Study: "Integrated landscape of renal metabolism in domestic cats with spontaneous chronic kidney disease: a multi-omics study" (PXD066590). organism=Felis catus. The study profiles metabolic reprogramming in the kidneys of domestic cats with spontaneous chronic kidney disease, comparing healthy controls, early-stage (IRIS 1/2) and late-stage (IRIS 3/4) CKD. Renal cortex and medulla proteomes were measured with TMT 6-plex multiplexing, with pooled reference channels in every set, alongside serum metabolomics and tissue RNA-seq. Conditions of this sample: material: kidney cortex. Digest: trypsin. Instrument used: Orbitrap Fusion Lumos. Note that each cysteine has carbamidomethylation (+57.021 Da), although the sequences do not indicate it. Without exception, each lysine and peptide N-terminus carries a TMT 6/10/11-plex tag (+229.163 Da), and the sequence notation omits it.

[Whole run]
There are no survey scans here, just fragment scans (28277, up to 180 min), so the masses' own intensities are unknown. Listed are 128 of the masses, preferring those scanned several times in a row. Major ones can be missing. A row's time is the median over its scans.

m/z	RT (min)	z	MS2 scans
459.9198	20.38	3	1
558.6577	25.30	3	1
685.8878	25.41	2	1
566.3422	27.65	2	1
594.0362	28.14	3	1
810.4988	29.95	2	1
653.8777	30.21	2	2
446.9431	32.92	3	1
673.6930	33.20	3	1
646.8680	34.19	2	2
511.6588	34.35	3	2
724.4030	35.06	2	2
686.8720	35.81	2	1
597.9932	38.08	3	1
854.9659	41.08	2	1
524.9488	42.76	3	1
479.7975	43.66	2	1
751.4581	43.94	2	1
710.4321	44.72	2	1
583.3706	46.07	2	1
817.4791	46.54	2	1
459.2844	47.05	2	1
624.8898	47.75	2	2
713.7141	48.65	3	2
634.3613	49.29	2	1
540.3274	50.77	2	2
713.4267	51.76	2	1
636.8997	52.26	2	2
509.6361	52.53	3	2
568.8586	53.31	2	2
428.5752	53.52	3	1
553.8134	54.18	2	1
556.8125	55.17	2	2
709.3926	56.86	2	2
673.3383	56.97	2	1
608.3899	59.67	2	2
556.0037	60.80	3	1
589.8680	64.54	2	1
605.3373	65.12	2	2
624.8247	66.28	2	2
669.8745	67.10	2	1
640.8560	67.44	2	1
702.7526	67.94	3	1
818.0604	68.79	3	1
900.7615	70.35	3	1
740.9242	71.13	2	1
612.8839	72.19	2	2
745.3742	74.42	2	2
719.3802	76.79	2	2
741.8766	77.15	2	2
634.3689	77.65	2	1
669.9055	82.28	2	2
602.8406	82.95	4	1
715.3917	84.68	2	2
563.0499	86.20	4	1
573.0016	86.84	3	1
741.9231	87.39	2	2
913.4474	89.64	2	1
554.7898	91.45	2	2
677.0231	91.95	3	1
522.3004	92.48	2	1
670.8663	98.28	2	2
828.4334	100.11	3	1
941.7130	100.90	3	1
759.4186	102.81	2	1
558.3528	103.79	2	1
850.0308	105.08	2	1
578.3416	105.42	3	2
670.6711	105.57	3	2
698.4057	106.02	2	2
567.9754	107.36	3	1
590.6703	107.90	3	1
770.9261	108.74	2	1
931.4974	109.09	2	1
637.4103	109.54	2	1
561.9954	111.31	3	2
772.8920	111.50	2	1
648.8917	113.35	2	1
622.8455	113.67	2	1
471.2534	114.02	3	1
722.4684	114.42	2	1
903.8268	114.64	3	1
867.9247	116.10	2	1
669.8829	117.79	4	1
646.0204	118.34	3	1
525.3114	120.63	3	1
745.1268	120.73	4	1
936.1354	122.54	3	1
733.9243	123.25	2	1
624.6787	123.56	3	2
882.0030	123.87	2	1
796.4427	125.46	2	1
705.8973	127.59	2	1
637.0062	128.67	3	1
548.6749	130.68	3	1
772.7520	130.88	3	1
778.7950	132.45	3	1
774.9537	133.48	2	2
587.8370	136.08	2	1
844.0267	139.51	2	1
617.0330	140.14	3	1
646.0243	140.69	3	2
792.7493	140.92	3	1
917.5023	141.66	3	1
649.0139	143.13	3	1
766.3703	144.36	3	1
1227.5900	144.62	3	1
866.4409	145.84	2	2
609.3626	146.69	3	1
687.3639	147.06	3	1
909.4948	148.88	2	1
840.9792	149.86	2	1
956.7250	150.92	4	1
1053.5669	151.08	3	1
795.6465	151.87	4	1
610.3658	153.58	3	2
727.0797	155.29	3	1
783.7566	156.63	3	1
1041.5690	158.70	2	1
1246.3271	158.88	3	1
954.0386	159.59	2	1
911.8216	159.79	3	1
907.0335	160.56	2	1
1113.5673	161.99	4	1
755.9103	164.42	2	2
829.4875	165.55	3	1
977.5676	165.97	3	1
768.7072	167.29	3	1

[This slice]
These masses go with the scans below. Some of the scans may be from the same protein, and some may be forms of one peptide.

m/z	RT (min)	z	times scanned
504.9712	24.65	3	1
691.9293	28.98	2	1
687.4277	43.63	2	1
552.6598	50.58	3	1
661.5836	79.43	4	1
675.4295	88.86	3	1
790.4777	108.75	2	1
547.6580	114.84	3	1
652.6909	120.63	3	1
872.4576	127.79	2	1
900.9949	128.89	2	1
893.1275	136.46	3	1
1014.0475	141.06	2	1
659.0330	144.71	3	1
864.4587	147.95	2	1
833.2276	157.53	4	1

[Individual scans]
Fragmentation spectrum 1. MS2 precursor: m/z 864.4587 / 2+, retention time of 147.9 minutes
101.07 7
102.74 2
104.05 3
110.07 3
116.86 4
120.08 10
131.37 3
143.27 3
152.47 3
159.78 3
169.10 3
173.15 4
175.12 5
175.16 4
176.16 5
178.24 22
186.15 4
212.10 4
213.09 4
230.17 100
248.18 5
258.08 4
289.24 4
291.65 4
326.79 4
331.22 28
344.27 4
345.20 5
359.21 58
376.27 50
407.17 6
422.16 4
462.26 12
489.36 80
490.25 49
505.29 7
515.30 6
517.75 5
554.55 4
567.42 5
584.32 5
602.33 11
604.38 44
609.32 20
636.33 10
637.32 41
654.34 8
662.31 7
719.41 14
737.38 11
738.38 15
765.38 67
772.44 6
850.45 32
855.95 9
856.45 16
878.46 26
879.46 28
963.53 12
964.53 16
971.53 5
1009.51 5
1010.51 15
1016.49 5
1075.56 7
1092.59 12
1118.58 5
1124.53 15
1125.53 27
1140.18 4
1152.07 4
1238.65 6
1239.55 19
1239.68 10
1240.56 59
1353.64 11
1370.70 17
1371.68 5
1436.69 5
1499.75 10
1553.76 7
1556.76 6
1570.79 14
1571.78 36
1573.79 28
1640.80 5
Leading candidate: EMFQIMDDIK
Confidence: firm, 99%
Annotation:
m/z 376.27: y1
m/z 489.36: y2
m/z 604.38: y3
m/z 719.41: y4
m/z 850.45: y5
m/z 963.53: y6
m/z 1238.65: y8
m/z 359.21: b1
m/z 490.25: b2
m/z 637.32: b3
m/z 765.38: b4
m/z 878.46: b5
m/z 1009.51: b6
m/z 1124.53: b7
m/z 1239.55: b8
m/z 331.22: a1
m/z 462.26: a2
m/z 609.32: a3
m/z 737.38: a4
m/z 407.17: internal MFQ
m/z 101.07: immonium Q
m/z 104.05: immonium M
m/z 120.08: immonium F
m/z 230.17: intact tag
m/z 879.46: b5 M+1

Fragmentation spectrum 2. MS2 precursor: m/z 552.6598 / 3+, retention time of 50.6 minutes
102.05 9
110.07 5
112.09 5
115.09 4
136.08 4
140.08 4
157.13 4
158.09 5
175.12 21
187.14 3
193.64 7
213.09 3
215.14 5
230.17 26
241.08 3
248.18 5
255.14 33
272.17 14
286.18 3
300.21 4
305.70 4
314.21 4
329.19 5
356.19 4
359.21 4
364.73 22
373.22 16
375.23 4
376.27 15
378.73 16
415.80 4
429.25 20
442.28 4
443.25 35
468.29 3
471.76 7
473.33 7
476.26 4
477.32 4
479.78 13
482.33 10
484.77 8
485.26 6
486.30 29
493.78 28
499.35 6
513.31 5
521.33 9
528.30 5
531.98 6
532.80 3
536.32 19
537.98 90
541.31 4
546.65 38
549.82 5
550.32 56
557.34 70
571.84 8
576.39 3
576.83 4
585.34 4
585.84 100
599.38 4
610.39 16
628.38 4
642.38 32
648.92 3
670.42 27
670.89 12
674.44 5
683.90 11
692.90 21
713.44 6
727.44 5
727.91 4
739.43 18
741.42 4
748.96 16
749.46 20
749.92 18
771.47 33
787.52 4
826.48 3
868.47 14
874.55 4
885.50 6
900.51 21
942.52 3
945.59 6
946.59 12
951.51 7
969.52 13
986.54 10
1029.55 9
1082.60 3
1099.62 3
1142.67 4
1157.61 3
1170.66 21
Leading candidate: RLQEETLAITPR
Confidence: firm, 99%
Annotation:
m/z 175.12: y1
m/z 272.17: y2
m/z 373.22: y3
m/z 486.30: y4
m/z 557.34: y5
m/z 670.42: y6
m/z 771.47: y7
m/z 900.51: y8
m/z 1029.55: y9
m/z 1157.61: y10
m/z 193.64: b1²⁺
m/z 499.35: b2
m/z 314.21: b3²⁺
m/z 378.73: b4²⁺
m/z 885.50: b5
m/z 443.25: b5²⁺
m/z 986.54: b6
m/z 493.78: b6²⁺
m/z 1099.62: b7
m/z 550.32: b7²⁺
m/z 1170.66: b8
m/z 585.84: b8²⁺
m/z 642.38: b9²⁺
m/z 692.90: b10²⁺
m/z 741.42: b11²⁺
m/z 158.09: y1-NH3
m/z 255.14: y2-NH3
m/z 356.19: y3-NH3
m/z 468.29: y4-H2O
m/z 482.33: b2-NH3
m/z 610.39: b3-NH3
m/z 305.70: b3-NH3²⁺
m/z 739.43: b4-NH3
m/z 868.47: b5-NH3
m/z 969.52: b6-NH3
m/z 484.77: b6-H2O²⁺
m/z 485.26: b6-NH3²⁺
m/z 1082.60: b7-NH3
m/z 541.31: b7-H2O²⁺
m/z 576.83: b8-H2O²⁺
m/z 683.90: b10-H2O²⁺
m/z 1142.67: a8
m/z 546.65: precursor-H2O³⁺
m/z 187.14: internal TL-CO
m/z 215.14: internal TL
m/z 286.18: internal TLA
m/z 102.05: immonium E
m/z 112.09: immonium R-NH3
m/z 230.17: intact tag

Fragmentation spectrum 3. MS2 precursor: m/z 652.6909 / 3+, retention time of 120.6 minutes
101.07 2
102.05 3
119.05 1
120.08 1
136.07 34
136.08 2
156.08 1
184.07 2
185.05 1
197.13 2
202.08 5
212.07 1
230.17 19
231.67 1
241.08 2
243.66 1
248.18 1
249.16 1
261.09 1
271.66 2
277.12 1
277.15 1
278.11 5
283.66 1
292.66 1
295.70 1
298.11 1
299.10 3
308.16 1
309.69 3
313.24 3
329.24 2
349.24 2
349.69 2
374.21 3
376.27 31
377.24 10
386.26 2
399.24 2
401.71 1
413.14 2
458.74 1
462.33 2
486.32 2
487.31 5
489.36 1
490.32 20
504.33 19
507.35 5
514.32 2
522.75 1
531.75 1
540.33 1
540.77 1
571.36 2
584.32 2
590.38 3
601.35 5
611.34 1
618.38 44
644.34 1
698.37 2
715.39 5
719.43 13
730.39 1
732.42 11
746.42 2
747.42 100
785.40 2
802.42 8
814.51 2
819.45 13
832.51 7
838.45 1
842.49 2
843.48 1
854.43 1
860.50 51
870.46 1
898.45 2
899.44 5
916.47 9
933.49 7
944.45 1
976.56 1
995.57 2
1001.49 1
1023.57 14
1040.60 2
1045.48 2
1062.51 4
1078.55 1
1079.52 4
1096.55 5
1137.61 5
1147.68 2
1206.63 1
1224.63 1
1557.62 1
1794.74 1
Leading candidate: FLQEIYNSNNQK
Confidence: firm, 99%
Annotation:
m/z 376.27: y1
m/z 504.33: y2
m/z 309.69: y3²⁺
m/z 732.42: y4
m/z 819.45: y5
m/z 933.49: y6
m/z 1096.55: y7
m/z 377.24: b1
m/z 490.32: b2
m/z 618.38: b3
m/z 747.42: b4
m/z 860.50: b5
m/z 1023.57: b6
m/z 1137.61: b7
m/z 486.32: y2-H2O
m/z 487.31: y2-NH3
m/z 715.39: y4-NH3
m/z 802.42: y5-NH3
m/z 401.71: y5-NH3²⁺
m/z 916.47: y6-NH3
m/z 458.74: y6-NH3²⁺
m/z 1078.55: y7-H2O
m/z 1079.52: y7-NH3
m/z 601.35: b3-NH3
m/z 730.39: b4-NH3
m/z 842.49: b5-H2O
m/z 843.48: b5-NH3
m/z 1206.63: b8-H2O
m/z 349.24: a1
m/z 462.33: a2
m/z 590.38: a3
m/z 719.43: a4
m/z 832.51: a5
m/z 995.57: a6
m/z 184.07: internal NS-H2O
m/z 202.08: internal NS
m/z 249.16: internal IY-CO
m/z 277.15: internal IY
m/z 278.11: internal YN
m/z 101.07: immonium Q
m/z 102.05: immonium E
m/z 120.08: immonium F
m/z 136.07: immonium Y
m/z 230.17: intact tag

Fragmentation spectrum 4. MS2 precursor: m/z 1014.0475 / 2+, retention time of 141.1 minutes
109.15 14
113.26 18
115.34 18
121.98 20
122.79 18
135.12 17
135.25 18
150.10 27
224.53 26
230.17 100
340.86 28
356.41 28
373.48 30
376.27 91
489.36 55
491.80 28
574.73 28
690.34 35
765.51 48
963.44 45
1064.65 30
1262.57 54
Leading candidate: GGNTMTGDAIDYLIK
Confidence: good, 90%
Annotation:
m/z 376.27: y1
m/z 489.36: y2
m/z 765.51: y4
m/z 1064.65: y7
m/z 690.34: b5
m/z 963.44: b8
m/z 1262.57: b11
m/z 230.17: intact tag

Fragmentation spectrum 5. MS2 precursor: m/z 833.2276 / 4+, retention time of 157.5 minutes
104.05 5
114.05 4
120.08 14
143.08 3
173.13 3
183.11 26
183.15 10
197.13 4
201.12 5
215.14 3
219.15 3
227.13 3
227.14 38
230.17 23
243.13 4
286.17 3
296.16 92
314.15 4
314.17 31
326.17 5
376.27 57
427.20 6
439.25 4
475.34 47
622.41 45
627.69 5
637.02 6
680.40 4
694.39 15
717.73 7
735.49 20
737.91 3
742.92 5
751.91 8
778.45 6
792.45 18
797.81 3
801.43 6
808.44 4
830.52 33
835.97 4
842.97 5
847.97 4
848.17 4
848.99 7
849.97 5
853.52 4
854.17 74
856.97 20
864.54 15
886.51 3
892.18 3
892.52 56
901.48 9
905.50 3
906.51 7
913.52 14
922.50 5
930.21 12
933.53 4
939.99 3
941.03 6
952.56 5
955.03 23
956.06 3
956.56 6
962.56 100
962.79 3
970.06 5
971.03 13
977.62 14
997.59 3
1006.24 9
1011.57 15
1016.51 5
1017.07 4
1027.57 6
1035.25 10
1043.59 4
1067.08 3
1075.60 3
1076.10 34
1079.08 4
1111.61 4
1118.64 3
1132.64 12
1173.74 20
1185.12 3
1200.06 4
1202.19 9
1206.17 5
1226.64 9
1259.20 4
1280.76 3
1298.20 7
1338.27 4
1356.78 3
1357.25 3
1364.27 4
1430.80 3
Leading candidate: no peptide assigned

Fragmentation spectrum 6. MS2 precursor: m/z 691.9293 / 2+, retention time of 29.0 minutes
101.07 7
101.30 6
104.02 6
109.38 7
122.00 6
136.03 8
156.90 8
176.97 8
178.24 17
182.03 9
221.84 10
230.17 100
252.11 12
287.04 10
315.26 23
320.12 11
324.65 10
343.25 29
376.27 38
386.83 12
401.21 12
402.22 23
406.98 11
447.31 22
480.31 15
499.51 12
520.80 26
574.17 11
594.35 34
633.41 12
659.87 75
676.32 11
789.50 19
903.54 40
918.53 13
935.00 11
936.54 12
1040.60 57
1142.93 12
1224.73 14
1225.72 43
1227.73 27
Leading candidate: IHNVGSVAK
Confidence: firm, 99%
Annotation:
m/z 376.27: y1
m/z 447.31: y2
m/z 633.41: y4
m/z 789.50: y6
m/z 903.54: y7
m/z 1040.60: y8
m/z 520.80: y8²⁺
m/z 343.25: b1
m/z 480.31: b2
m/z 594.35: b3
m/z 936.54: b7
m/z 918.53: b7-H2O
m/z 315.26: a1
m/z 252.11: internal HN
m/z 230.17: intact tag

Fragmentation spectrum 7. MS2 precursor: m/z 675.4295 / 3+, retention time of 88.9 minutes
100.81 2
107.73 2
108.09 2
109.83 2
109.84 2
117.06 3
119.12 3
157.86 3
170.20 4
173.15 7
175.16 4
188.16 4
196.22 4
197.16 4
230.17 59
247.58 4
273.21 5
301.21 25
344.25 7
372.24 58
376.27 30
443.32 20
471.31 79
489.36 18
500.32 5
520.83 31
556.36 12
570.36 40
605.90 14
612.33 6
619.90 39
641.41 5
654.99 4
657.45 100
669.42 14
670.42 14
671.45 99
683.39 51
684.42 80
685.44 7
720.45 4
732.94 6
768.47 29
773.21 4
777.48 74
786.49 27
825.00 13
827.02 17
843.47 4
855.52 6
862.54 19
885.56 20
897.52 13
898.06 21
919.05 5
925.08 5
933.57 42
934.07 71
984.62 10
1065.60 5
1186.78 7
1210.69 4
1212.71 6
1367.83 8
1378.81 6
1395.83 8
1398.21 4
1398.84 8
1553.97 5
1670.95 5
Leading candidate: AAVPDKVVEPALK
Confidence: firm, 99%
Annotation:
m/z 376.27: y1
m/z 489.36: y2
m/z 657.45: y4
m/z 786.49: y5
m/z 885.56: y6
m/z 984.62: y7
m/z 671.45: y8²⁺
m/z 1553.97: y10
m/z 777.48: y10²⁺
m/z 827.02: y11²⁺
m/z 862.54: y12²⁺
m/z 301.21: b1
m/z 372.24: b2
m/z 471.31: b3
m/z 683.39: b5
m/z 520.83: b6²⁺
m/z 570.36: b7²⁺
m/z 619.90: b8²⁺
m/z 1367.83: b9
m/z 684.42: b9²⁺
m/z 732.94: b10²⁺
m/z 825.00: b12²⁺
m/z 720.45: y9-NH3²⁺
m/z 273.21: a1
m/z 344.25: a2
m/z 443.32: a3
m/z 669.42: precursor-H2O³⁺
m/z 685.44: internal KVVE
m/z 897.52: internal PDKVVE
m/z 230.17: intact tag

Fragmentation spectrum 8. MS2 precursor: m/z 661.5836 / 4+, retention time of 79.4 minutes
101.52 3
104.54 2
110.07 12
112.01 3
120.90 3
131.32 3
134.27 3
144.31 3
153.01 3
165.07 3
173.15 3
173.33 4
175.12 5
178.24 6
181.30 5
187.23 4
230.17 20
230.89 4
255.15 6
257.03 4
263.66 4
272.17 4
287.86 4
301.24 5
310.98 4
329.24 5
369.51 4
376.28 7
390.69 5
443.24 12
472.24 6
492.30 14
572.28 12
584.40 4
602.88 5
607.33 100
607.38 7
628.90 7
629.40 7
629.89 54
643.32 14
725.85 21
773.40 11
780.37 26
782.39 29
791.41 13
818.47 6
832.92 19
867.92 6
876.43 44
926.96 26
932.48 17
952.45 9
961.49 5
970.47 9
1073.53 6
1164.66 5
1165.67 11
Leading candidate: VYDPSTSTLNVRWDHAEGNPR
Confidence: firm, 99%
Annotation:
m/z 175.12: y1
m/z 272.17: y2
m/z 443.24: y4
m/z 572.28: y5
m/z 643.32: y6
m/z 780.37: y7
m/z 390.69: y7²⁺
m/z 725.85: y12²⁺
m/z 782.39: y13²⁺
m/z 832.92: y14²⁺
m/z 876.43: y15²⁺
m/z 926.96: y16²⁺
m/z 970.47: y17²⁺
m/z 329.24: b1
m/z 492.30: b2
m/z 607.33: b3
m/z 791.41: b5
m/z 932.48: b14²⁺
m/z 255.15: y2-NH3
m/z 867.92: y15-NH3²⁺
m/z 773.40: b5-H2O
m/z 961.49: b7-H2O
m/z 301.24: a1
m/z 110.07: immonium H
m/z 230.17: intact tag

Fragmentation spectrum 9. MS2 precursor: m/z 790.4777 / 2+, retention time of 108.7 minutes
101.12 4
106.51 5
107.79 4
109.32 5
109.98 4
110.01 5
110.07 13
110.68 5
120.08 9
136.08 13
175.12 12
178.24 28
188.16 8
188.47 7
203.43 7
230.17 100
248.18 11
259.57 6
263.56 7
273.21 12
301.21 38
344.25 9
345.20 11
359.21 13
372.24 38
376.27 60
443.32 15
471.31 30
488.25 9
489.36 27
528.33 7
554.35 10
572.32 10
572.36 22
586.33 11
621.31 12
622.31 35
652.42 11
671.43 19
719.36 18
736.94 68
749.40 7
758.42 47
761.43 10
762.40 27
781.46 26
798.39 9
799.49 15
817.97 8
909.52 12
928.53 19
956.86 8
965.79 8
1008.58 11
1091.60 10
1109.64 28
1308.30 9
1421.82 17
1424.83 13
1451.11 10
Leading candidate: AAVTVQEYLK
Confidence: firm, 99%
Annotation:
m/z 376.27: y1
m/z 489.36: y2
m/z 652.42: y3
m/z 781.46: y4
m/z 909.52: y5
m/z 1008.58: y6
m/z 1109.64: y7
m/z 301.21: b1
m/z 372.24: b2
m/z 471.31: b3
m/z 572.36: b4
m/z 671.43: b5
m/z 799.49: b6
m/z 928.53: b7
m/z 1091.60: b8
m/z 554.35: b4-H2O
m/z 273.21: a1
m/z 344.25: a2
m/z 443.32: a3
m/z 136.08: immonium Y
m/z 230.17: intact tag

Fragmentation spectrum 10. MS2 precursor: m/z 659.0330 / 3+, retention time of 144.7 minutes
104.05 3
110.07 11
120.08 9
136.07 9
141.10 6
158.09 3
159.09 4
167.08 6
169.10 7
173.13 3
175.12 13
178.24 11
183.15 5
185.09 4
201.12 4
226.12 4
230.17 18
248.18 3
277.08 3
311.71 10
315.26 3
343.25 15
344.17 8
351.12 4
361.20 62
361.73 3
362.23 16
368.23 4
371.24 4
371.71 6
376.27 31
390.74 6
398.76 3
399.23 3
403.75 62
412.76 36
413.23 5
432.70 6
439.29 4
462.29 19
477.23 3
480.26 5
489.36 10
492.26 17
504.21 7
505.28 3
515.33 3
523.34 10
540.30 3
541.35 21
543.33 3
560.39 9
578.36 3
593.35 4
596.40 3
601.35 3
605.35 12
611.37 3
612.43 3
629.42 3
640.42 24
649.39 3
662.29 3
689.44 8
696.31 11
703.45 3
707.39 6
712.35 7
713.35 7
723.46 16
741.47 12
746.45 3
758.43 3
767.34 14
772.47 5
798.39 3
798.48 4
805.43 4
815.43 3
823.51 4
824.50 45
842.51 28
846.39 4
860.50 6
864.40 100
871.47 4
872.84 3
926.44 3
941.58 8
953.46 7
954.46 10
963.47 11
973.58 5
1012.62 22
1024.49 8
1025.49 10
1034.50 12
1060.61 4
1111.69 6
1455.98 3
Leading candidate: LPTVTTVAVPAGYDWR
Confidence: firm, 99%
Annotation:
m/z 175.12: y1
m/z 361.20: y2
m/z 696.31: y5
m/z 767.34: y6
m/z 864.40: y7
m/z 432.70: y7²⁺
m/z 963.47: y8
m/z 1034.50: y9
m/z 343.25: b1
m/z 541.35: b3
m/z 640.42: b4
m/z 741.47: b5
m/z 842.51: b6
m/z 941.58: b7
m/z 1012.62: b8
m/z 1111.69: b9
m/z 158.09: y1-NH3
m/z 344.17: y2-NH3
m/z 846.39: y7-H2O
m/z 523.34: b3-H2O
m/z 723.46: b5-H2O
m/z 824.50: b6-H2O
m/z 315.26: a1
m/z 612.43: a4
m/z 141.10: internal PA-CO
m/z 169.10: internal PA
m/z 173.13: internal TV-CO
m/z 201.12: internal TV
m/z 226.12: internal PAG
m/z 504.21: internal PAGYD
m/z 136.07: immonium Y
m/z 159.09: immonium W
m/z 230.17: intact tag

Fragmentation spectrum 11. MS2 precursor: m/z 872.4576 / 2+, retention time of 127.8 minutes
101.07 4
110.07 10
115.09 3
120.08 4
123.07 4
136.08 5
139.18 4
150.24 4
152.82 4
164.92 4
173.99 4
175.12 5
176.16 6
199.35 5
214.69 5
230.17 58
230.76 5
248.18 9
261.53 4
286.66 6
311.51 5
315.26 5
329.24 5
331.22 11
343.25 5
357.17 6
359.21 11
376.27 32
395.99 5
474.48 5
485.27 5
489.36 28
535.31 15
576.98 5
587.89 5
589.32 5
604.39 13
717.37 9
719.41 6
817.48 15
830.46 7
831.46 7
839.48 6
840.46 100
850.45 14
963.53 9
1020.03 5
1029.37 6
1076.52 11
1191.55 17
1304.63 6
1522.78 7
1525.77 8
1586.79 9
Relative to scan 1, this peptide measures about 16.00 Da heavier. Recurring here: scan 1's b1, y1, y2, y3, y4, y5 and y6.
Leading candidate: EM[Oxidation]FQIMDDIK
Confidence: firm, 99%
Annotation:
m/z 376.27: y1
m/z 489.36: y2
m/z 604.39: y3
m/z 719.41: y4
m/z 850.45: y5
m/z 963.53: y6
m/z 359.21: b1
m/z 589.32: b3-CH4SO
m/z 717.37: b4-CH4SO
m/z 830.46: b5-CH4SO
m/z 1076.52: b7-CH4SO
m/z 1191.55: b8-CH4SO
m/z 1304.63: b9-CH4SO
m/z 331.22: a1
m/z 840.46: precursor-CH4SO²⁺
m/z 101.07: immonium Q
m/z 120.08: immonium F
m/z 230.17: intact tag

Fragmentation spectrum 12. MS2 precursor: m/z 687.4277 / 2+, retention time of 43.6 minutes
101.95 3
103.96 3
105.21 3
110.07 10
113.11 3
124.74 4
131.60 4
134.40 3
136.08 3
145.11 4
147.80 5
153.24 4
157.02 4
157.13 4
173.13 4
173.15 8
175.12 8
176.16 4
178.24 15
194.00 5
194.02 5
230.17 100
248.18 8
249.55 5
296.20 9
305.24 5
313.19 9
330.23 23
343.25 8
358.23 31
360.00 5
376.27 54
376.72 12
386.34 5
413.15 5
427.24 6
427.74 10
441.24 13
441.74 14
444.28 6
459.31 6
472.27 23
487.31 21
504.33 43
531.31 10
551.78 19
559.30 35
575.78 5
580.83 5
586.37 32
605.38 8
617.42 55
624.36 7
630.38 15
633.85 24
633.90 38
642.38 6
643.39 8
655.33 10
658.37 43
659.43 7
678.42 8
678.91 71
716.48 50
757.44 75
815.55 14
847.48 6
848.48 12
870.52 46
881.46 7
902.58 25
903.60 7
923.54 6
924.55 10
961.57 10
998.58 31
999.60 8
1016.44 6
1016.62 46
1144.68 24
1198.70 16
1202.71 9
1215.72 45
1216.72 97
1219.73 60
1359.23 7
Leading candidate: QNSVVLQK
Confidence: firm, 99%
Annotation:
m/z 376.27: y1
m/z 504.33: y2
m/z 617.42: y3
m/z 716.48: y4
m/z 815.55: y5
m/z 902.58: y6
m/z 1016.62: y7
m/z 358.23: b1
m/z 472.27: b2
m/z 559.30: b3
m/z 658.37: b4
m/z 757.44: b5
m/z 870.52: b6
m/z 998.58: b7
m/z 487.31: y2-NH3
m/z 999.60: y7-NH3
m/z 330.23: a1
m/z 444.28: a2
m/z 531.31: a3
m/z 630.38: a4
m/z 678.42: precursor-H2O²⁺
m/z 678.91: precursor-NH3²⁺
m/z 230.17: intact tag

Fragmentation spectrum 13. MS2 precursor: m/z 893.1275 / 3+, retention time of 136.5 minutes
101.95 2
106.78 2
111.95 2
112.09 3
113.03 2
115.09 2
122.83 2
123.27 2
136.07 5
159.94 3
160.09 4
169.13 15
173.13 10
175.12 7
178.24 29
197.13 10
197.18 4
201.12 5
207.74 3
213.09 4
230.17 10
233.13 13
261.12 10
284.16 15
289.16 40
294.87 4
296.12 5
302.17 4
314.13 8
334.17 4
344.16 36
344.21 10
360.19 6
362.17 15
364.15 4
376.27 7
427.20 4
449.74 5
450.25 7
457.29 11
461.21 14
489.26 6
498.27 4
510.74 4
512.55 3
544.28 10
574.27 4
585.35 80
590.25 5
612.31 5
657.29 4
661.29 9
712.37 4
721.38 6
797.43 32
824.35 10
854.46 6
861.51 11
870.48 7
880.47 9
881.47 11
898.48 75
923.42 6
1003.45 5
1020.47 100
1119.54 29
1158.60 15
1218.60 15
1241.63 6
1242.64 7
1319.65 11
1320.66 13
Leading candidate: NLQPDTPYTVTVVPVYAEGDGGR
Confidence: firm, 99%
Annotation:
m/z 175.12: y1
m/z 289.16: y3
m/z 461.21: y5
m/z 590.25: y6
m/z 661.29: y7
m/z 824.35: y8
m/z 923.42: y9
m/z 1020.47: y10
m/z 510.74: y10²⁺
m/z 1119.54: y11
m/z 1218.60: y12
m/z 1319.65: y13
m/z 344.21: b1
m/z 457.29: b2
m/z 585.35: b3
m/z 797.43: b5
m/z 898.48: b6
m/z 1158.60: b8
m/z 1003.45: y10-NH3
m/z 880.47: b6-H2O
m/z 1241.63: b9-H2O
m/z 870.48: a6
m/z 169.13: internal VP-CO
m/z 173.13: internal TV-CO
m/z 197.13: internal VP
m/z 201.12: internal TV
m/z 213.09: internal PD
m/z 233.13: internal PY-CO
m/z 261.12: internal PY
m/z 284.16: internal TVT-H2O
m/z 296.12: internal PDT-H2O
m/z 302.17: internal TVT
m/z 314.13: internal PDT
m/z 334.17: internal VYA
m/z 344.16: internal TPY-H2O
m/z 360.19: internal PVY
m/z 362.17: internal TPY
m/z 364.15: internal YAE
m/z 112.09: immonium R-NH3
m/z 136.07: immonium Y
m/z 230.17: intact tag
m/z 1242.64: b9-H2O M+1
m/z 1320.66: y13 M+1

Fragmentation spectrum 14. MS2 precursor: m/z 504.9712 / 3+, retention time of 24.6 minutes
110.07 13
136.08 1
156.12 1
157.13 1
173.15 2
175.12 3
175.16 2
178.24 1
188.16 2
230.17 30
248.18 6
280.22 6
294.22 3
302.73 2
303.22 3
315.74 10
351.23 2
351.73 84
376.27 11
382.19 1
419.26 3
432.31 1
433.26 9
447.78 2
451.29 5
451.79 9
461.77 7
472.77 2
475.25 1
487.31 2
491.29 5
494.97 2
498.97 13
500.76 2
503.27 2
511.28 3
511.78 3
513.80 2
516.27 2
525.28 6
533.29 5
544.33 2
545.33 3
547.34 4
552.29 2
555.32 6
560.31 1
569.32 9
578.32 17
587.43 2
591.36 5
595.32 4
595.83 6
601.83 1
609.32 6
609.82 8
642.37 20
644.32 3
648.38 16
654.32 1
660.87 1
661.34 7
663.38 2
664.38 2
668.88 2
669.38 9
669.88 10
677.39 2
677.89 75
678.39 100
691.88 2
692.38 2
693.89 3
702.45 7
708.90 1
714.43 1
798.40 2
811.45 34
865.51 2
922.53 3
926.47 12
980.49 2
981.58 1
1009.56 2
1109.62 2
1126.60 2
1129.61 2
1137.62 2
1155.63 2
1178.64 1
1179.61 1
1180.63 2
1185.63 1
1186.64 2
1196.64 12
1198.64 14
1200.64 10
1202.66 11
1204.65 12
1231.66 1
Leading candidate: KDYGSQK
Confidence: firm, 99%
Annotation:
m/z 376.27: y1
m/z 591.36: y3
m/z 648.38: y4
m/z 811.45: y5
m/z 926.47: y6
m/z 587.43: b1
m/z 294.22: b1²⁺
m/z 702.45: b2
m/z 351.73: b2²⁺
m/z 865.51: b3
m/z 433.26: b3²⁺
m/z 922.53: b4
m/z 461.77: b4²⁺
m/z 1009.56: b5
m/z 1137.62: b6
m/z 569.32: b6²⁺
m/z 487.31: y2-NH3
m/z 560.31: b6-H2O²⁺
m/z 981.58: a5
m/z 1109.62: a6
m/z 498.97: precursor-H2O³⁺
m/z 136.08: immonium Y
m/z 230.17: intact tag

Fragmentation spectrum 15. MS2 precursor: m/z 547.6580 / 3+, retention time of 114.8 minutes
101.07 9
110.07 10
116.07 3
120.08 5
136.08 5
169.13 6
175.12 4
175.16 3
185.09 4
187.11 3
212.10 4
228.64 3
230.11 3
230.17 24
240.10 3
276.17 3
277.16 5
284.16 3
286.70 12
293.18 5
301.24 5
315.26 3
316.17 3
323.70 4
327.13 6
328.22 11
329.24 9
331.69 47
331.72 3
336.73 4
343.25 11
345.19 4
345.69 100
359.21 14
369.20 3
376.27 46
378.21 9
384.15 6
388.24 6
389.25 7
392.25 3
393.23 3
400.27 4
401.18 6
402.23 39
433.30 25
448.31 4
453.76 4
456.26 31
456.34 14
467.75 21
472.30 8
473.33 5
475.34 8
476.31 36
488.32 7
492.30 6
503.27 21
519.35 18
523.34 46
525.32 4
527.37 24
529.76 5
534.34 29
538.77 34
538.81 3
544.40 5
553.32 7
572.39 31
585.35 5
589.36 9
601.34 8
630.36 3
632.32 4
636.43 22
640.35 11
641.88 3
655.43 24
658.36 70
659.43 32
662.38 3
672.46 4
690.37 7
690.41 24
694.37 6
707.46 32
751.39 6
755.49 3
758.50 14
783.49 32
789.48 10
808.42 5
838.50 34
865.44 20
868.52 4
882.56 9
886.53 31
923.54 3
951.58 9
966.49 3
Leading candidate: EPPHLMAIFK
Confidence: firm, 99%
Annotation:
m/z 376.27: y1
m/z 523.34: y2
m/z 636.43: y3
m/z 707.46: y4
m/z 838.50: y5
m/z 951.58: y6
m/z 641.88: y9²⁺
m/z 359.21: b1
m/z 456.26: b2
m/z 553.32: b3
m/z 345.69: b4²⁺
m/z 402.23: b5²⁺
m/z 467.75: b6²⁺
m/z 503.27: b7²⁺
m/z 525.32: a3
m/z 316.17: internal LMA
m/z 110.07: immonium H
m/z 120.08: immonium F
m/z 230.17: intact tag
Likely co-fragmented peptide: LEEGPPVTTVLTR (3+), giving y1 175.12, y2 276.17, y3 389.25, b2 472.30, y4 488.32, y5 589.36, b3 601.34, b4 658.36, y6 690.41, y7 789.48, y8 886.53

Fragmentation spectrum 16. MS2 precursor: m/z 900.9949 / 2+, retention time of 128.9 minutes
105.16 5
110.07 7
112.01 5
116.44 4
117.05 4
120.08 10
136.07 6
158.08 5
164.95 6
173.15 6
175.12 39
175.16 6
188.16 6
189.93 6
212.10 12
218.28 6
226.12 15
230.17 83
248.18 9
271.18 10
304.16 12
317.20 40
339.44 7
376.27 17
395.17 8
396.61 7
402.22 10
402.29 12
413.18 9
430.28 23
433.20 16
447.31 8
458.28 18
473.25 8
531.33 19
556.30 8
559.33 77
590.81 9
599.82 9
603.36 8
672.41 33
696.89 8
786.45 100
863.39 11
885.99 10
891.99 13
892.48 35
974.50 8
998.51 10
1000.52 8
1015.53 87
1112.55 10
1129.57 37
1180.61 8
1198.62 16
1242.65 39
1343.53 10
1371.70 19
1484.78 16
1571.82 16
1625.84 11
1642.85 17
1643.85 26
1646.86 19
Leading candidate: SLELNPNNSIAMLR
Confidence: firm, 99%
Annotation:
m/z 175.12: y1
m/z 603.36: y5
m/z 1015.53: y9
m/z 1129.57: y10
m/z 1242.65: y11
m/z 1371.70: y12
m/z 1484.78: y13
m/z 317.20: b1
m/z 430.28: b2
m/z 559.33: b3
m/z 672.41: b4
m/z 786.45: b5
m/z 1198.62: b9
m/z 271.18: y2-NH3
m/z 402.22: y3-NH3
m/z 473.25: y4-NH3
m/z 998.51: y9-NH3
m/z 1112.55: y10-NH3
m/z 1180.61: b9-H2O
m/z 402.29: a2
m/z 531.33: a3
m/z 891.99: precursor-H2O²⁺
m/z 892.48: precursor-NH3²⁺
m/z 212.10: internal NP
m/z 413.18: internal PNNS
m/z 230.17: intact tag

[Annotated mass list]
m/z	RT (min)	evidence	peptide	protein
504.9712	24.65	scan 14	KDYGSQK	TSPAN1
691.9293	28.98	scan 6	IHNVGSVAK	VIL1
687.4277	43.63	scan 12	QNSVVLQK	COL12A1
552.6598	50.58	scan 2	RLQEETLAITPR	VIL1
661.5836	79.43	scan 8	VYDPSTSTLNVRWDHAEGNPR	COL12A1
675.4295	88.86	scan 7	AAVPDKVVEPALK	VIL1
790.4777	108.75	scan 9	AAVTVQEYLK	VIL1
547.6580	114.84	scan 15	EPPHLMAIFK	VIL1
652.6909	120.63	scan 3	FLQEIYNSNNQK	FGG
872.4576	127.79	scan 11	EM[Oxidation]FQIMDDIK	AGXT
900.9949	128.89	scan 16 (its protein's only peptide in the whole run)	SLELNPNNSIAMLR	SUGT1 (rests on one peptide)
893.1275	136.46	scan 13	NLQPDTPYTVTVVPVYAEGDGGR	COL12A1
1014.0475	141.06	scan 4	GGNTMTGDAIDYLIK	COL12A1
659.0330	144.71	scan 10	LPTVTTVAVPAGYDWR	AGXT
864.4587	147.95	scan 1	EMFQIMDDIK	AGXT
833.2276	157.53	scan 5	not assigned	-

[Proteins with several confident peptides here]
- Scans 1, 10 and 11: 2 peptides of Alanine--glyoxylate aminotransferase (AGXT, P41689). These scans cover residues 74-83 and 340-355 of its 414 residues.
- Scans 2, 6, 7, 9 and 15: 5 peptides of Villin-1 (VIL1, A0ABI7YPH3). These scans cover residues 238-250, 361-369, 484-493, 609-620 and 674-683 of its 827 residues.
- Scans 4, 8, 12 and 13: 4 peptides of Collagen type XII alpha 1 chain (COL12A1, A0ABI7XGY5). These scans cover residues 214-228, 1804-1811, 1851-1871 and 1901-1923 of its 3062 residues.